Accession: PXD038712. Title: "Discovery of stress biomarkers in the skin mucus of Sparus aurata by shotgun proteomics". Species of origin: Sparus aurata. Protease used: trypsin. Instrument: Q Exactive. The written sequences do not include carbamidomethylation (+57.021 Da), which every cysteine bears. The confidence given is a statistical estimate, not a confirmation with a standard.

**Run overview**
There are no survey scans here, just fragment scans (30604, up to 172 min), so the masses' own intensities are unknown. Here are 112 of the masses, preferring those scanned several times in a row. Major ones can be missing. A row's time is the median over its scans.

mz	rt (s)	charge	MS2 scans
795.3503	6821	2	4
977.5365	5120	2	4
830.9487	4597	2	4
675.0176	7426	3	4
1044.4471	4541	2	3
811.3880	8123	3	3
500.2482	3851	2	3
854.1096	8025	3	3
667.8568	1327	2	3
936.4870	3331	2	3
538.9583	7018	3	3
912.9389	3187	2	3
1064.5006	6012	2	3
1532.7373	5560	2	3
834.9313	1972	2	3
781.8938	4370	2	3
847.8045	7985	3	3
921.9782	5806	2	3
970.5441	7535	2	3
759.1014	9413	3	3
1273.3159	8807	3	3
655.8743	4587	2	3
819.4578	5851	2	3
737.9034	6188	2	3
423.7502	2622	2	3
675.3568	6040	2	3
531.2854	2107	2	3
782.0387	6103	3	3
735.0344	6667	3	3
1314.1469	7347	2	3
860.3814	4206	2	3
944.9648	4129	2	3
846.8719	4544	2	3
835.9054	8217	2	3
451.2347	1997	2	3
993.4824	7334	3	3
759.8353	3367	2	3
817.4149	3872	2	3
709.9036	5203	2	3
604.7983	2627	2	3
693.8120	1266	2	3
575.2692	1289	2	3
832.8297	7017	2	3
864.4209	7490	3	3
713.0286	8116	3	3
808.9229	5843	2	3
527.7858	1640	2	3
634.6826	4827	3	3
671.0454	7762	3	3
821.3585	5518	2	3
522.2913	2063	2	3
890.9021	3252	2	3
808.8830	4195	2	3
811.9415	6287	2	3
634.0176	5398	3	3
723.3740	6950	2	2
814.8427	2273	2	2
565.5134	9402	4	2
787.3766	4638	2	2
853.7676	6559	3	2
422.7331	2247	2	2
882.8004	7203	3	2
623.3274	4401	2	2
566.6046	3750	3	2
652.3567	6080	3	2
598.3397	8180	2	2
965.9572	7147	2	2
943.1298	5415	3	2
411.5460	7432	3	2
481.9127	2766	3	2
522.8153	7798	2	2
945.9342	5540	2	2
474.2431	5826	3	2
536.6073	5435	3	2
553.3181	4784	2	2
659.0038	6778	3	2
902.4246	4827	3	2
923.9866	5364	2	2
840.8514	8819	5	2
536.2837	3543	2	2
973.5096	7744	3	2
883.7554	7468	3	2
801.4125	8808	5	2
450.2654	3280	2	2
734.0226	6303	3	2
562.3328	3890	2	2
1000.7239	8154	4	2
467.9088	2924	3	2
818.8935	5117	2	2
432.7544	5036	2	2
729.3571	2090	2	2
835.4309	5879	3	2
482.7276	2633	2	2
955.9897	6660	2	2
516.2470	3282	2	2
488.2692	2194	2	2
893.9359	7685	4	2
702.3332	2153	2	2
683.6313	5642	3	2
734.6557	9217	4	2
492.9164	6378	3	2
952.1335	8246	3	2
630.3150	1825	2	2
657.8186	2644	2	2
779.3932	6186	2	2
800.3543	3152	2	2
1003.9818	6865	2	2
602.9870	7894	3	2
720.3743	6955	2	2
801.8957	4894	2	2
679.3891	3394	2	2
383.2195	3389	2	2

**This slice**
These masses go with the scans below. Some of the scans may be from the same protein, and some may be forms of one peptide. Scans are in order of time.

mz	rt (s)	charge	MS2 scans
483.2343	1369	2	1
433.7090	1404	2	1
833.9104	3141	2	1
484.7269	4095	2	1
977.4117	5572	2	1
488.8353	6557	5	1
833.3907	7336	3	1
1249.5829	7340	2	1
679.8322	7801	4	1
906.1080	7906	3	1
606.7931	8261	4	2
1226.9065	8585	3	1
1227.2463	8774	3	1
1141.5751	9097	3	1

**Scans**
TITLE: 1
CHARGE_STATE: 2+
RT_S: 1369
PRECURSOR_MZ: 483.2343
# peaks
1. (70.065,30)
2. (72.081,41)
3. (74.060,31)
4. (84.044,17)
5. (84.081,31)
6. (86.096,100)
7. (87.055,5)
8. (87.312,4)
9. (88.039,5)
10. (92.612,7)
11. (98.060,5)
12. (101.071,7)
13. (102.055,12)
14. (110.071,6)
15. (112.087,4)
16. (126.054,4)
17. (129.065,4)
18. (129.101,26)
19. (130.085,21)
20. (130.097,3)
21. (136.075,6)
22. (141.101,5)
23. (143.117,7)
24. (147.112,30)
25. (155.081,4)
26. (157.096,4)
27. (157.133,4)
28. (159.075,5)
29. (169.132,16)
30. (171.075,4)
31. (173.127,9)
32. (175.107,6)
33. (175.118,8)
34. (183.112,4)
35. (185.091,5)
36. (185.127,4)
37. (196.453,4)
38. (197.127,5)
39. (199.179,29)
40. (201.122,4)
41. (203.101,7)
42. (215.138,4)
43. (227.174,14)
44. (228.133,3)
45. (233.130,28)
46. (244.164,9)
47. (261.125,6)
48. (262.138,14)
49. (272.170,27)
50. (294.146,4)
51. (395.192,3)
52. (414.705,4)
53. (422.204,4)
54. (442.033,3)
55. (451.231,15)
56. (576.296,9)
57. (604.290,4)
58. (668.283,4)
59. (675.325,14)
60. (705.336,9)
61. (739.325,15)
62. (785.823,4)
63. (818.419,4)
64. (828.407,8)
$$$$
Peak labels: y1 (147.112) | y2 (262.138) | y5 (576.296) | y6 (705.336) | y7 (818.419) | b2 (261.125) | y1-18 (129.101) | y1-17 (130.085) | b2-64 (197.127) | a2 (233.130) | precursor-64^2+ (451.231) | imm. E-18 (84.044) | imm. K-17 (84.081) | imm. L/I (86.096) | imm. N (87.055) | imm. D (88.039) | imm. E (102.055)
Matches:
- M(+15.99)LESNIDK, very high
Protein: thiopurine S-methyltransferase (LOC115578729, A0A671VXK9)

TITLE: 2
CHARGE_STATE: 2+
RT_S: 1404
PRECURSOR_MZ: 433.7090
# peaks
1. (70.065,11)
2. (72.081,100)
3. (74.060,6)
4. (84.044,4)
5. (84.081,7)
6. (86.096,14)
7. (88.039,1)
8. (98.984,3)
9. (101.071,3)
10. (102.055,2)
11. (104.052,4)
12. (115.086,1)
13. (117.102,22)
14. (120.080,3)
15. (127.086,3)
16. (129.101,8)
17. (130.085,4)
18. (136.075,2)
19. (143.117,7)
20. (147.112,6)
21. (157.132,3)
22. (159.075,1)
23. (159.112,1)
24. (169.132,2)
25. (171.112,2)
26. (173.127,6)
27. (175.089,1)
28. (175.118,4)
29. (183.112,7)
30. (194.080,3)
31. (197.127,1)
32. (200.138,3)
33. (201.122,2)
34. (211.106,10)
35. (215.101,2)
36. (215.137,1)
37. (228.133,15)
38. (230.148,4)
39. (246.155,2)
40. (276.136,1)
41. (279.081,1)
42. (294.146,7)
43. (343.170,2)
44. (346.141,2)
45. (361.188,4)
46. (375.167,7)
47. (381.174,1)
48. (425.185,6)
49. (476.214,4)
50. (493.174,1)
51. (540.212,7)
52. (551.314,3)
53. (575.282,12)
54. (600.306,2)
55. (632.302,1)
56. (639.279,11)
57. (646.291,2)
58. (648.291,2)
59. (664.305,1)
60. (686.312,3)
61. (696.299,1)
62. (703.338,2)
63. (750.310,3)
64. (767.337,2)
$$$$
Peak labels: y1 (147.112) | y2 (294.146) | y3 (425.185) | y4 (540.212) | y5 (639.279) | y6 (767.337) | b2 (228.133) | y1-18 (129.101) | y1-17 (130.085) | y2-64 (230.148) | y2-18 (276.136) | y3-64 (361.188) | y4-64 (476.214) | y5-64 (575.282) | y6-64 (703.338) | y6-17 (750.310) | y6-18^2+ (375.167) | b2-17 (211.106) | a2 (200.138) | internal-VD (215.101) | internal-MM(+15.99) (279.081) | internal-VDM (346.141) | internal-VDMM(+15.99) (493.174) | imm. V (72.081) | imm. Q-17 (84.044) | imm. K-17 (84.081) | imm. D (88.039) | imm. Q (101.071) | imm. M (104.052)
Matches:
- VQVDMM(+15.99)K, very high
Protein: Serpin peptidase inhibitor, clade A (alpha-1 antiproteinase, antitrypsin), member 1 (SERPINA4, A0A671VHN9)

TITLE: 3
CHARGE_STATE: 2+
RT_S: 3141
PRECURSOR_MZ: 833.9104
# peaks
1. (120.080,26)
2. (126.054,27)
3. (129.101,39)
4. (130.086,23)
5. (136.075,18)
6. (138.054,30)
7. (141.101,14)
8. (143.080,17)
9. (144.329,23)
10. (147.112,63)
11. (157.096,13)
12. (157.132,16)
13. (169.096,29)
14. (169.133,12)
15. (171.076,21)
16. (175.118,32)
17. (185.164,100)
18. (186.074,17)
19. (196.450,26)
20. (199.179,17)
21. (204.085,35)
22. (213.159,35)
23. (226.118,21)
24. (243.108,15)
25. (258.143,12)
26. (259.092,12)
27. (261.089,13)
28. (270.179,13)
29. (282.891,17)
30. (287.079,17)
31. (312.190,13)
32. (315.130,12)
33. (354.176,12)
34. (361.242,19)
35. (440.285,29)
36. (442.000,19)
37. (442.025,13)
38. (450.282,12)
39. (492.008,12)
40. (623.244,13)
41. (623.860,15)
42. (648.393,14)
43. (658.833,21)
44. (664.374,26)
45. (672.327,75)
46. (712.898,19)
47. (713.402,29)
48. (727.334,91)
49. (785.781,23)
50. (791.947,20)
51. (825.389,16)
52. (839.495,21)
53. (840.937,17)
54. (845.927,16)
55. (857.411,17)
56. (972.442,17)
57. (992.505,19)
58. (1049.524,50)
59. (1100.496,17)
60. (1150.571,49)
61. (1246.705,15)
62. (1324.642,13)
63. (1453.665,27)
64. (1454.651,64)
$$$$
Peak labels: y1 (147.112) | y3 (361.242) | y6 (648.393) | y9 (992.505) | y10 (1049.524) | y11 (1150.571) | y14 (1454.651) | b2 (213.159) | b3 (270.179) | y1-18 (129.101) | y1-17 (130.086) | a2 (185.164) | precursor-17^2+ (825.389)
Matches:
- LVGSCTGCPSSTVTLK, very high
Protein: NFU1 iron-sulfur cluster scaffold homolog, mitochondrial (zgc:110319, A0A671YUN1)

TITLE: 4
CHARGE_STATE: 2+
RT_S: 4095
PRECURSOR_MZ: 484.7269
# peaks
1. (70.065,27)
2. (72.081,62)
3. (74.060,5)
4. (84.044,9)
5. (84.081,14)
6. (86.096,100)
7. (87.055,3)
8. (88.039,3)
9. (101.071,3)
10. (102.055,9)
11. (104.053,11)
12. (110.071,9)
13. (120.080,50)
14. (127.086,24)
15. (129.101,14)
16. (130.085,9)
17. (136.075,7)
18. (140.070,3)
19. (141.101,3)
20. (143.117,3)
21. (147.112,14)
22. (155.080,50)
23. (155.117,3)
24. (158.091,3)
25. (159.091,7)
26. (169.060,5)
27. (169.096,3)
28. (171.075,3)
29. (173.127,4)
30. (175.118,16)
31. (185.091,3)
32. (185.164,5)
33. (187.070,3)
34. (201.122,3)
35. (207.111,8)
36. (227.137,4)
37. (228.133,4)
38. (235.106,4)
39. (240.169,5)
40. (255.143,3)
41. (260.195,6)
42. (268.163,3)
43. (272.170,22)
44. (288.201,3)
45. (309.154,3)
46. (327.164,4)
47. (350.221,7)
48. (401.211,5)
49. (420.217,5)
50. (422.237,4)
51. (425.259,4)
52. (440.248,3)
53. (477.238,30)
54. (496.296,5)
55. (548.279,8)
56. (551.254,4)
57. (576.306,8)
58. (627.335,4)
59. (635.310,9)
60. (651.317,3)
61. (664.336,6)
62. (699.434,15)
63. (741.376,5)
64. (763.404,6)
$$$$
Peak labels: y1 (175.118) | y2 (272.170) | y3 (401.211) | y4 (548.279) | y5 (635.310) | b2 (187.070) | y1-17 (158.091) | y2-17 (255.143) | y5-18^2+ (309.154) | b2-18 (169.060) | a1 (102.055) | imm. P (70.065) | imm. E-18 (84.044) | imm. F (120.080)
Matches:
- EGFSFEPR, very high
Protein: Ribosomal protein S6 kinase beta-2 (RPS6KB2, A0A671V0C7)
Probable co-eluting peptide: GQIHDIVLVGGSTR [z=3] - y4 (420.217) | y5 (477.238) | b5 (551.254) | y6 (576.306) | b6 (664.336) | b7 (763.404)

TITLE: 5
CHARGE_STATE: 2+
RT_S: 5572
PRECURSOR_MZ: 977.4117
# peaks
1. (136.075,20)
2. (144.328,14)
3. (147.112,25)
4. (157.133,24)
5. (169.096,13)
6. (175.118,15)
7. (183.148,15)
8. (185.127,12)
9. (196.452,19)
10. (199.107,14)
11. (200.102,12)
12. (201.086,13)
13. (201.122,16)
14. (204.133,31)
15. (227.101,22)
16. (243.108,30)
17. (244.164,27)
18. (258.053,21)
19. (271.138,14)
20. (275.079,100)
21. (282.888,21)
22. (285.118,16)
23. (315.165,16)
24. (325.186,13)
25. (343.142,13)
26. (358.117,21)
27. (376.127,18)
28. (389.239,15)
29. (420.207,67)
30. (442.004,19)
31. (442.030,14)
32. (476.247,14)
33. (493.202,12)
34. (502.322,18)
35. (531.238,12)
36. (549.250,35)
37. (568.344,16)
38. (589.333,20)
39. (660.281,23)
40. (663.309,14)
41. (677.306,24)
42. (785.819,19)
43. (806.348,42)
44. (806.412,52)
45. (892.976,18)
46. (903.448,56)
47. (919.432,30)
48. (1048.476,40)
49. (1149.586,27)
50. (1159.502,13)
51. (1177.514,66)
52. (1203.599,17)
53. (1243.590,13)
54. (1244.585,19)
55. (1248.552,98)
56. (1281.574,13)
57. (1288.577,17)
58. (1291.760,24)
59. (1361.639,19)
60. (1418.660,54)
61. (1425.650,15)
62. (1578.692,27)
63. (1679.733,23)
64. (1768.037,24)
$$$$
Peak labels: y1 (147.112) | y2 (204.133) | y4 (420.207) | y5 (549.250) | y6 (677.306) | y7 (806.348) | y8 (919.432) | y9 (1048.476) | y10 (1177.514) | y11 (1248.552) | y12 (1361.639) | y13 (1418.660) | y14 (1578.692) | y15 (1679.733) | b2 (275.079) | b3 (376.127) | y3-18 (315.165) | y5-18 (531.238) | y6-17 (660.281) | y10-18 (1159.502) | b2-17 (258.053) | b3-18 (358.117) | internal-LA-28 (157.133) | internal-LA (185.127) | internal-AE (201.086)
Matches:
- NCTCGLAEELEQESEGK, very high
Protein: Anamorsin (CIAPIN1, A0A671WKT7)

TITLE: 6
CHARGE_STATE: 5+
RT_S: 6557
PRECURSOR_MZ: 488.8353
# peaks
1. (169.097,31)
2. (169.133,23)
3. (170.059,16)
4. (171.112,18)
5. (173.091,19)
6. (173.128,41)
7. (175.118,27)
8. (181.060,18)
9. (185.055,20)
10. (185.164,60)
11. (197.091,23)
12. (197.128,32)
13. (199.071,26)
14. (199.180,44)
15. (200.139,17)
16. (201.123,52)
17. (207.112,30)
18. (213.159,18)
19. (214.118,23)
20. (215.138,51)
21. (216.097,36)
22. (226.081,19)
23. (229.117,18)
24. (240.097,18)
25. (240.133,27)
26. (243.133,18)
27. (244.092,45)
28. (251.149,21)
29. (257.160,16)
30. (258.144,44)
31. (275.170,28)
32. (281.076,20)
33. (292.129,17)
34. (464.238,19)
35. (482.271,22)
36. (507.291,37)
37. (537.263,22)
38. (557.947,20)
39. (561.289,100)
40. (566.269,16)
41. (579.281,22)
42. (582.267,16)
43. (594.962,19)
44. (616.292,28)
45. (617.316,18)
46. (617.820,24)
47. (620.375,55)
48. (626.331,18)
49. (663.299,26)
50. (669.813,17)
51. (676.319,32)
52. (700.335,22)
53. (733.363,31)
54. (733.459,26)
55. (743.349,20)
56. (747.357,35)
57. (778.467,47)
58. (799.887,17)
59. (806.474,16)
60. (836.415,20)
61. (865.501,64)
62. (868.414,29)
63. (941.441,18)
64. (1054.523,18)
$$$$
Peak labels: y2 (275.170) | y6 (747.357) | y8 (941.441) | y9 (1054.523) | y11^2+ (669.813) | y12^2+ (743.349) | y13^2+ (799.887) | y14^2+ (868.414) | y14^3+ (579.281) | y16^3+ (676.319) | b2 (214.118) | y2-18 (257.160) | y2-17 (258.144) | y14-64^2+ (836.415) | b2-17 (197.091)
Matches:
- VNEAYQHLFHM(+15.99)LGHSQQEQK, very high
Protein: Serpin peptidase inhibitor, clade A (alpha-1 antiproteinase, antitrypsin), member 1 (SERPINA4, A0A671VHN9)

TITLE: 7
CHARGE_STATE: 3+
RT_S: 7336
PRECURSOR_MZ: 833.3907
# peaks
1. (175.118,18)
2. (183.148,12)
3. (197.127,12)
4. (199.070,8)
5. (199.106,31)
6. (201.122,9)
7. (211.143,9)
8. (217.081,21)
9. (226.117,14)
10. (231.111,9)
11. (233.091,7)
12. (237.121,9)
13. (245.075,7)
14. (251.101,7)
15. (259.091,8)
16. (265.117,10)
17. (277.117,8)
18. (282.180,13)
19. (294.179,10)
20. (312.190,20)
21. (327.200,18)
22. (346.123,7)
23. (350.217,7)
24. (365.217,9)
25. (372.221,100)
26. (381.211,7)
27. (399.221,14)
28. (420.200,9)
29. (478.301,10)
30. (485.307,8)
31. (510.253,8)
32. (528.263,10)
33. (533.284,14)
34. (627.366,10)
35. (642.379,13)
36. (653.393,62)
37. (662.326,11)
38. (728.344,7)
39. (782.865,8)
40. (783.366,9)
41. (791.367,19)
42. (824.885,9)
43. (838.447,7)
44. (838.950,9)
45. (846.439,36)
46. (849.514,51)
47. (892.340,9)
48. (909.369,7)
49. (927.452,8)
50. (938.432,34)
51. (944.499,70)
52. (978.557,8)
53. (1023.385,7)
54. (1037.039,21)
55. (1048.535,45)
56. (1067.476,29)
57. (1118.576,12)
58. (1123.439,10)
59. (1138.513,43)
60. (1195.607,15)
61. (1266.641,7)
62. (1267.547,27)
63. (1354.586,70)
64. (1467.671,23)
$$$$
Peak labels: y4 (372.221) | y5 (485.307) | y7 (653.393) | y7^2+ (327.200) | y9 (849.514) | y10 (978.557) | b7 (909.369) | y2-17 (201.122) | b7-17 (892.340) | b8-17 (1023.385) | b9-18 (1123.439) | internal-PGA (226.117) | internal-PAI (282.180) | internal-PVP (294.179) | internal-SEE (346.123) | internal-PVPA (365.217) | internal-PVPAI (478.301)
Matches:
- QFFEENNMTYSEEPVPAIPGAK, high
Protein: thiopurine S-methyltransferase (LOC115578729, A0A671VXK9)

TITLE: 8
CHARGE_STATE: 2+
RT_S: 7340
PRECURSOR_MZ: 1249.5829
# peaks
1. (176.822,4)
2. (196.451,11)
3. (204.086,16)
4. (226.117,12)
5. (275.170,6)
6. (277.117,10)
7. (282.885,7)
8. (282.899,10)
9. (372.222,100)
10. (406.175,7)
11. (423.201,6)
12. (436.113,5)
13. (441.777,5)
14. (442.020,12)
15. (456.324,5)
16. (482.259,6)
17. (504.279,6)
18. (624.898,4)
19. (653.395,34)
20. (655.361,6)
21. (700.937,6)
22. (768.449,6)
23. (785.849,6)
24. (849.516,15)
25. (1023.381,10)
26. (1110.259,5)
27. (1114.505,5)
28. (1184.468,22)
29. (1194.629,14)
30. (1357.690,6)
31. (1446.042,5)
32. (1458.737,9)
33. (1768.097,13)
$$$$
Same neutral mass as scan 7, at another charge and at about the same time. The peaks in common include scan 7's y4, y7 and y9.
Peak labels: y3 (275.170) | y4 (372.222) | y7 (653.395) | y9 (849.516) | y12 (1194.629) | y13 (1357.690) | y14 (1458.737) | b3 (423.201) | b3-17 (406.175) | b8-17 (1023.381) | internal-PGA (226.117) | internal-FE (277.117)
Matches:
- QFFEENNMTYSEEPVPAIPGAK, high
Protein: thiopurine S-methyltransferase (LOC115578729, A0A671VXK9)

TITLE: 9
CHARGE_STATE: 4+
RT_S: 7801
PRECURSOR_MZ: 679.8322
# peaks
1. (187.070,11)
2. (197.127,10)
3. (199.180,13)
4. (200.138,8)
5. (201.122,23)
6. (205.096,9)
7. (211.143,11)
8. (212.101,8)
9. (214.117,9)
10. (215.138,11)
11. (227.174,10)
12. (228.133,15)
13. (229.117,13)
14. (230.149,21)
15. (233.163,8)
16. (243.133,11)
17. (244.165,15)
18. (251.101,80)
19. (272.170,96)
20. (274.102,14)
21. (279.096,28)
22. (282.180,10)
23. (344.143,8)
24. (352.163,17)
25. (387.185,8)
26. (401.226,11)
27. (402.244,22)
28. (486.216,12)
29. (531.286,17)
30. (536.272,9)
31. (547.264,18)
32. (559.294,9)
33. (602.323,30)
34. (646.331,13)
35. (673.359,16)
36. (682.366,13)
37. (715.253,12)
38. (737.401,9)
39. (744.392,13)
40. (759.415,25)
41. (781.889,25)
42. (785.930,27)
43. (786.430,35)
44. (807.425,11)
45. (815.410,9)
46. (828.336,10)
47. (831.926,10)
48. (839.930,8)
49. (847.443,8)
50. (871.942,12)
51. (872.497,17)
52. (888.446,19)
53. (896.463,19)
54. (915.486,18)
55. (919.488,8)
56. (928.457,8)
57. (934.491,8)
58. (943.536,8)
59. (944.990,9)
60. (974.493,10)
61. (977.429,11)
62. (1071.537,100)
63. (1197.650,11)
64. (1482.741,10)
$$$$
Peak labels: y3 (402.244) | y4 (531.286) | y5 (602.323) | y6 (673.359) | y7 (744.392) | y9 (974.493) | y10 (1071.537) | y10^2+ (536.272) | y14^2+ (781.889) | y16^2+ (888.446) | y17^2+ (944.990) | b2 (279.096) | b6 (715.253) | b7 (828.336) | a2 (251.101) | internal-AAA (214.117) | internal-SGE (274.102) | internal-SGEI (387.185)
Matches:
- DYYSGEILNVDFTKPTEAAAEINR, very high
Protein: Serpin peptidase inhibitor, clade A (alpha-1 antiproteinase, antitrypsin), member 1 (SERPINA4, A0A671VHN9)

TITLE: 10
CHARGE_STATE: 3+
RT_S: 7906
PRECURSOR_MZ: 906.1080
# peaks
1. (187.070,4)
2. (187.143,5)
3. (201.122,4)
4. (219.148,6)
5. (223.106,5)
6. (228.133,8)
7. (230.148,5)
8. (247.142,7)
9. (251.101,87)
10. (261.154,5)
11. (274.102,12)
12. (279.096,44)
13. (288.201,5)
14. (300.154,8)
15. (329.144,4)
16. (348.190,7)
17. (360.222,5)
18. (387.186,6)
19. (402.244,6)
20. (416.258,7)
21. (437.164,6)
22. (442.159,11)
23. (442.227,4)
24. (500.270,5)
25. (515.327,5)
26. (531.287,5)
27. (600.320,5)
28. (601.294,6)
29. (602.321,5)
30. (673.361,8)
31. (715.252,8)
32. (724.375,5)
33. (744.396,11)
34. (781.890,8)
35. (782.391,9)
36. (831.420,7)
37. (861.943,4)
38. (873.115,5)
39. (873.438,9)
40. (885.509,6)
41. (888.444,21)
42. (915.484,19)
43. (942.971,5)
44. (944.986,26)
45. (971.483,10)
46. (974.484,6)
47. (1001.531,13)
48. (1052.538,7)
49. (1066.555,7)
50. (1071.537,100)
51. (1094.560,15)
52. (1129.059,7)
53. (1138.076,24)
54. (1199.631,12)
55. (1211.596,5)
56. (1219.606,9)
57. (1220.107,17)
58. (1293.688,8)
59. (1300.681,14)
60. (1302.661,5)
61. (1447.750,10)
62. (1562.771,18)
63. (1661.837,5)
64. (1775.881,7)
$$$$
Same neutral mass as scan 9, in a different charge state, but 2 min later. The peaks in common include that scan's y5, y6, y7, y9, y10, y14^2+, y16^2+ and y17^2+.
Peak labels: y3 (402.244) | y4 (531.287) | y5 (602.321) | y6 (673.361) | y7 (744.396) | y8 (873.438) | y9 (974.484) | y10 (1071.537) | y11 (1199.631) | y11^2+ (600.320) | y12 (1300.681) | y13 (1447.750) | y13^2+ (724.375) | y14 (1562.771) | y14^2+ (781.890) | y15 (1661.837) | y15^2+ (831.420) | y16 (1775.881) | y16^2+ (888.444) | y17^2+ (944.986) | y18^2+ (1001.531) | y20^2+ (1094.560) | y21^2+ (1138.076) | y22^2+ (1219.606) | b2 (279.096) | b3 (442.159) | b6 (715.252) | a2 (251.101) | internal-GE (187.070) | internal-LN (228.133) | internal-TK (230.148) | internal-SGE (274.102) | internal-GEI (300.154) | internal-NVD (329.144) | internal-SGEI (387.186) | internal-YSGE (437.164) | internal-LNVD (442.227) | y14^2+ M+1 (782.391) | y22^2+ M+1 (1220.107)
Matches:
- DYYSGEILNVDFTKPTEAAAEINR, very high
Protein: Serpin peptidase inhibitor, clade A (alpha-1 antiproteinase, antitrypsin), member 1 (SERPINA4, A0A671VHN9)

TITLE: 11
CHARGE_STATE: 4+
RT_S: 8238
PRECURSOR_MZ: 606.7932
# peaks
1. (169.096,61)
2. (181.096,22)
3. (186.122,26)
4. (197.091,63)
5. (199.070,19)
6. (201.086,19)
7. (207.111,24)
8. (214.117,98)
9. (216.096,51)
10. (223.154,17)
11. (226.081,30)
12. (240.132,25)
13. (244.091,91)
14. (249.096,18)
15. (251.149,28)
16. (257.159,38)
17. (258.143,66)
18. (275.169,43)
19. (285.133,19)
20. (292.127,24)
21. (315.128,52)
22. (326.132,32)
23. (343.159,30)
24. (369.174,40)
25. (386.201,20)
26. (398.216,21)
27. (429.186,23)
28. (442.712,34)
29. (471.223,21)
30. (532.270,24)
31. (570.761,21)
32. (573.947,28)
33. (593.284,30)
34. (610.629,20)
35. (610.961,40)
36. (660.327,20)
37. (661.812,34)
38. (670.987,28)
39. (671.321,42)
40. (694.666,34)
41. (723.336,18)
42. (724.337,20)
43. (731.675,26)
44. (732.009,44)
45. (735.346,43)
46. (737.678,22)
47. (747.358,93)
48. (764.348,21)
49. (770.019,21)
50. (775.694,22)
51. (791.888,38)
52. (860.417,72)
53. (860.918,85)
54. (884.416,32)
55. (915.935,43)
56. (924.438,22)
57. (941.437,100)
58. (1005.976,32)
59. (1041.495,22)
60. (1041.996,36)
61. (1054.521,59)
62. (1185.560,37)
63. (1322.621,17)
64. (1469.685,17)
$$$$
Against scan 6, the neutral mass is about 16.00 Da lighter. Shared peaks include scan 6's b2, y2, y6, y8 and y9. Moved by the same mass, divided by the ion's charge: that scan's y11^2+ to 661.812, y12^2+ to 735.346, y13^2+ to 791.888, y14^2+ to 860.417, y14^3+ to 573.947.
Peak labels: y2 (275.169) | y4 (532.270) | y5 (660.327) | y6 (747.358) | y7 (884.416) | y7^2+ (442.712) | y8 (941.437) | y8^2+ (471.223) | y9 (1054.521) | y10 (1185.560) | y10^2+ (593.284) | y11 (1322.621) | y11^2+ (661.812) | y12 (1469.685) | y12^2+ (735.346) | y13^2+ (791.888) | y14^2+ (860.417) | y14^3+ (573.947) | y15^2+ (924.438) | y16^2+ (1005.976) | y16^3+ (670.987) | y17^2+ (1041.495) | y17^3+ (694.666) | y18^3+ (737.678) | y19^3+ (775.694) | b2 (214.117) | b3 (343.159) | y2-18 (257.159) | y2-17 (258.143) | y3-18 (386.201) | y15-17^2+ (915.935) | b2-17 (197.091) | b3-17 (326.132) | a2 (186.122) | internal-EA (201.086) | internal-SQ (216.096) | internal-HL-28 (223.154) | internal-NE-18 (226.081) | internal-NE (244.091) | internal-HL (251.149) | internal-FH (285.133) | internal-YQ (292.127) | internal-NEA (315.128) | internal-HLF (398.216) | internal-YQH (429.186) | y16^3+ M+1 (671.321) | y14^2+ M+1 (860.918) | y17^2+ M+1 (1041.996)
Matches:
- VNEAYQHLFHMLGHSQQEQK, very high
Protein: Serpin peptidase inhibitor, clade A (alpha-1 antiproteinase, antitrypsin), member 1 (SERPINA4, A0A671VHN9)

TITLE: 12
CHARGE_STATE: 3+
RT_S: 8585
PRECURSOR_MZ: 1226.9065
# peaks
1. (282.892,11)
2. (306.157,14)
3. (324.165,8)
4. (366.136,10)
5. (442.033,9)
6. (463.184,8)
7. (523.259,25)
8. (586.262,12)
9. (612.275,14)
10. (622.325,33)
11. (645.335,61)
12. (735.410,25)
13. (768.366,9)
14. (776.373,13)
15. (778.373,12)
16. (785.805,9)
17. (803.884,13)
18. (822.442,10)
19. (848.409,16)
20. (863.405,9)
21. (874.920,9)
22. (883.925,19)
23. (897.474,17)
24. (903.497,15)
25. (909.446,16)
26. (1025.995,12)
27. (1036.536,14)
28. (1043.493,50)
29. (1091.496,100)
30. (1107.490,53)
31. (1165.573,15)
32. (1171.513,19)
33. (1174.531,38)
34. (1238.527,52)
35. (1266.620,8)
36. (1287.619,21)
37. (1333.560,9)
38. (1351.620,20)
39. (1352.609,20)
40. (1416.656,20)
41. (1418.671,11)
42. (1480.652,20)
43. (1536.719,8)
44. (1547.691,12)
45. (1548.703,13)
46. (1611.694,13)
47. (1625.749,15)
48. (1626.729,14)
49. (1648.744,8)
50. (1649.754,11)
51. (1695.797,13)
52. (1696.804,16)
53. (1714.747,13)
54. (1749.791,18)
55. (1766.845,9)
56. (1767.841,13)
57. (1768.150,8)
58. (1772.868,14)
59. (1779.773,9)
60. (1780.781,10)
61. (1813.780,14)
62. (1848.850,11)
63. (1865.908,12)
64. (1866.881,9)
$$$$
Peak labels: y2 (306.157) | y5 (645.335) | y6 (776.373) | y7 (863.405) | y9 (1107.490) | y10 (1238.527) | y11 (1351.620) | y12 (1480.652) | y13 (1611.694) | y15 (1813.780) | b3 (324.165) | b5 (523.259) | b6 (622.325) | b7 (735.410) | b8 (822.442) | b10 (1036.536) | b11 (1165.573) | b12 (1266.620) | b17 (1695.797) | b17^2+ (848.409) | b18 (1766.845) | b18^2+ (883.925) | b19 (1865.908) | y9-64 (1043.493) | y10-64 (1174.531) | y11-64 (1287.619) | y12-64 (1416.656) | y13-64 (1547.691) | y14-64 (1648.744) | y15-64 (1749.791) | y16-64 (1848.850) | b9-18 (903.497) | b15-17 (1536.719) | b15-18^2+ (768.366) | b16-18^2+ (803.884) | b18-18^2+ (874.920) | b21-17^2+ (1025.995) | internal-TTME (463.184) | y13-64 M+1 (1548.703) | y14-64 M+1 (1649.754) | b17 M+1 (1696.804) | b18 M+1 (1767.841)
Matches:
- VSHQAVLSVDETGTEAAAVTTMEIMPM(+15.99)SMPEIMR, low
- VSHQAVLSVDETGTEAAAVTTMEIM(+15.99)PMSMPEIMR, very low
The doubt is over which residue is modified.
Protein: Serpin peptidase inhibitor, clade A (alpha-1 antiproteinase, antitrypsin), member 1 (SERPINA4, A0A671VHN9)

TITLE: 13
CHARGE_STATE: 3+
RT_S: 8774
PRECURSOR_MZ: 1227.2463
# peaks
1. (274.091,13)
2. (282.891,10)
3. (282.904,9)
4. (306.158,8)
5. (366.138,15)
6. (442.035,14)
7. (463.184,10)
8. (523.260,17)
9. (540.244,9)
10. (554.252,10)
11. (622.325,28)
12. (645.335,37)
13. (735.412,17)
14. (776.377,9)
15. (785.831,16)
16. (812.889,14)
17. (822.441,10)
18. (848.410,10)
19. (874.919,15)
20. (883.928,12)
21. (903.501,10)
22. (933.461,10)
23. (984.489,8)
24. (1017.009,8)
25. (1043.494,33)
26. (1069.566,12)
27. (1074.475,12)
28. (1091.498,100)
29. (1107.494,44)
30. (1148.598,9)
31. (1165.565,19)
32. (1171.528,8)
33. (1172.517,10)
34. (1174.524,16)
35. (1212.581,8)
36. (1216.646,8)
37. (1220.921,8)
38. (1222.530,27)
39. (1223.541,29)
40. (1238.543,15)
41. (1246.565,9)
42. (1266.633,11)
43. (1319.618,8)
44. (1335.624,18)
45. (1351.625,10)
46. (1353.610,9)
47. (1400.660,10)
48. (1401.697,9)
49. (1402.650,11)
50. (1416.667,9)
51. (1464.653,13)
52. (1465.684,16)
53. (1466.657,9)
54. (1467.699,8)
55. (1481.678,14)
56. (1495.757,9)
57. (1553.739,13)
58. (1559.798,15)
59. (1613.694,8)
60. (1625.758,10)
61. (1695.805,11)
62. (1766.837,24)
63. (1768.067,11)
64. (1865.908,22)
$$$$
Peak labels: y2 (306.158) | y5 (645.335) | y6 (776.377) | y9 (1091.498) | y10 (1222.530) | y11 (1335.624) | y12 (1464.653) | b5 (523.260) | b6 (622.325) | b7 (735.412) | b8 (822.441) | b11 (1165.565) | b12 (1266.633) | b15 (1553.739) | b16^2+ (812.889) | b17 (1695.805) | b17^2+ (848.410) | b18 (1766.837) | b18^2+ (883.928) | b19 (1865.908) | b19^2+ (933.461) | y9-17 (1074.475) | b9-18 (903.501) | b18-18^2+ (874.919) | y10 M+1 (1223.541)
Matches:
- VSHQAVLSVDETGTEAAAVTTM(+15.99)EIMPMSMPEIMR isolated at M+1, high
Protein: Serpin peptidase inhibitor, clade A (alpha-1 antiproteinase, antitrypsin), member 1 (SERPINA4, A0A671VHN9)

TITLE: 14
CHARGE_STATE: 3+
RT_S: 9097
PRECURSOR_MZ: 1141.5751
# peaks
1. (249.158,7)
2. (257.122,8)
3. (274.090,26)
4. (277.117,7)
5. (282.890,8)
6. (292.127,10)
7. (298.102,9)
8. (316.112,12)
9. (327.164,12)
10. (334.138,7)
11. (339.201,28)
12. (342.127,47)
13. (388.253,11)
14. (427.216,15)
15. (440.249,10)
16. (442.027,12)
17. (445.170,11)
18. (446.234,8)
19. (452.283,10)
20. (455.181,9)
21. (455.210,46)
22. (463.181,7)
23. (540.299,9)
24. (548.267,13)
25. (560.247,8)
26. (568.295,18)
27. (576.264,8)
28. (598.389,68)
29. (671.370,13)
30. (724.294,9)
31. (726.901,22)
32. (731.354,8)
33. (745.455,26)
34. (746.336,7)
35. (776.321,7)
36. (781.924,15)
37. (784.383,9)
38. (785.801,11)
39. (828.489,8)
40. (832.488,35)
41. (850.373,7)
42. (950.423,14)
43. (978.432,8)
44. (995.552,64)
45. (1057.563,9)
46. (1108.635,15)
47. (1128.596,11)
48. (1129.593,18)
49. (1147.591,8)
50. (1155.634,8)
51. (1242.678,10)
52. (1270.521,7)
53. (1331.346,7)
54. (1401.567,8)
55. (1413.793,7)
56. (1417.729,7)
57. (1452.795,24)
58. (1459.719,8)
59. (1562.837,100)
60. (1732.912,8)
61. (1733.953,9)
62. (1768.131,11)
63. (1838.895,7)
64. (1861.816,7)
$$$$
Peak labels: y3 (388.253) | y5 (598.389) | y6 (745.455) | y7 (832.488) | y8 (995.552) | y9 (1108.635) | y13 (1562.837) | y13^2+ (781.924) | b3 (316.112) | b4 (463.181) | b5 (576.264) | b9 (950.423) | b3-18 (298.102) | b4-18 (445.170) | b7-18 (776.321) | a5 (548.267) | internal-EF (277.117) | internal-GEF (334.138) | internal-PIQ (339.201) | internal-PED (342.127) | internal-PIQI (452.283) | internal-IPED (455.210) | internal-PEDLI (568.295) | internal-PEDLIY (731.354)
Matches:
- EGEFISMGVYAAGNTYGIPEDLIYSFPIQIK, high
Protein: Malate dehydrogenase (MDH1, A0A671TE49)
Probable co-eluting peptide: LYQVEYAMEAIGHAGTCLGILANDGVLLAAER [z=3] - y4 (446.234) | y8 (828.489) | y10 (1057.563) | y11 (1128.596)

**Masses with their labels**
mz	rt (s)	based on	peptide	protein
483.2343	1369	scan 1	M(+15.99)LESNIDK	thiopurine S-methyltransferase (A0A671VXK9)
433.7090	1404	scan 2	VQVDMM(+15.99)K	SERPINA4
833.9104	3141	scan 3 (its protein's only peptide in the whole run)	LVGSCTGCPSSTVTLK	NFU1 iron-sulfur cluster scaffold homolog, mitochondrial (A0A671YUN1) (rests on one peptide)
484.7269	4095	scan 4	EGFSFEPR	RPS6KB2
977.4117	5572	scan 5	NCTCGLAEELEQESEGK	CIAPIN1
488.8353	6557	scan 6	VNEAYQHLFHM(+15.99)LGHSQQEQK	SERPINA4
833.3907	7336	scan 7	QFFEENNMTYSEEPVPAIPGAK	thiopurine S-methyltransferase (A0A671VXK9)
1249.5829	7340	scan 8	QFFEENNMTYSEEPVPAIPGAK	thiopurine S-methyltransferase (A0A671VXK9)
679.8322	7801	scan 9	DYYSGEILNVDFTKPTEAAAEINR	SERPINA4
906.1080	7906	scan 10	DYYSGEILNVDFTKPTEAAAEINR	SERPINA4
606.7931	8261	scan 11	VNEAYQHLFHMLGHSQQEQK	SERPINA4
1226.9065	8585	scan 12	VSHQAVLSVDETGTEAAAVTTMEIMPM(+15.99)SMPEIMR (site uncertain)	SERPINA4
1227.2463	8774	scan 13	VSHQAVLSVDETGTEAAAVTTM(+15.99)EIMPMSMPEIMR isolated at M+1	SERPINA4
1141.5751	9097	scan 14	EGEFISMGVYAAGNTYGIPEDLIYSFPIQIK	MDH1

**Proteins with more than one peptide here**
- Scans 1, 7 and 8: 2 peptides of thiopurine S-methyltransferase (LOC115578729, A0A671VXK9). These scans cover residues 63-70 and 113-134 of its 262 residues.
- Scans 2, 6, 9, 10, 11, 12 and 13: 4 peptides of Serpin peptidase inhibitor, clade A (alpha-1 antiproteinase, antitrypsin), member 1 (SERPINA4, A0A671VHN9). These scans cover residues 138-157, 182-205, 262-268 and 378-411 of its 440 residues.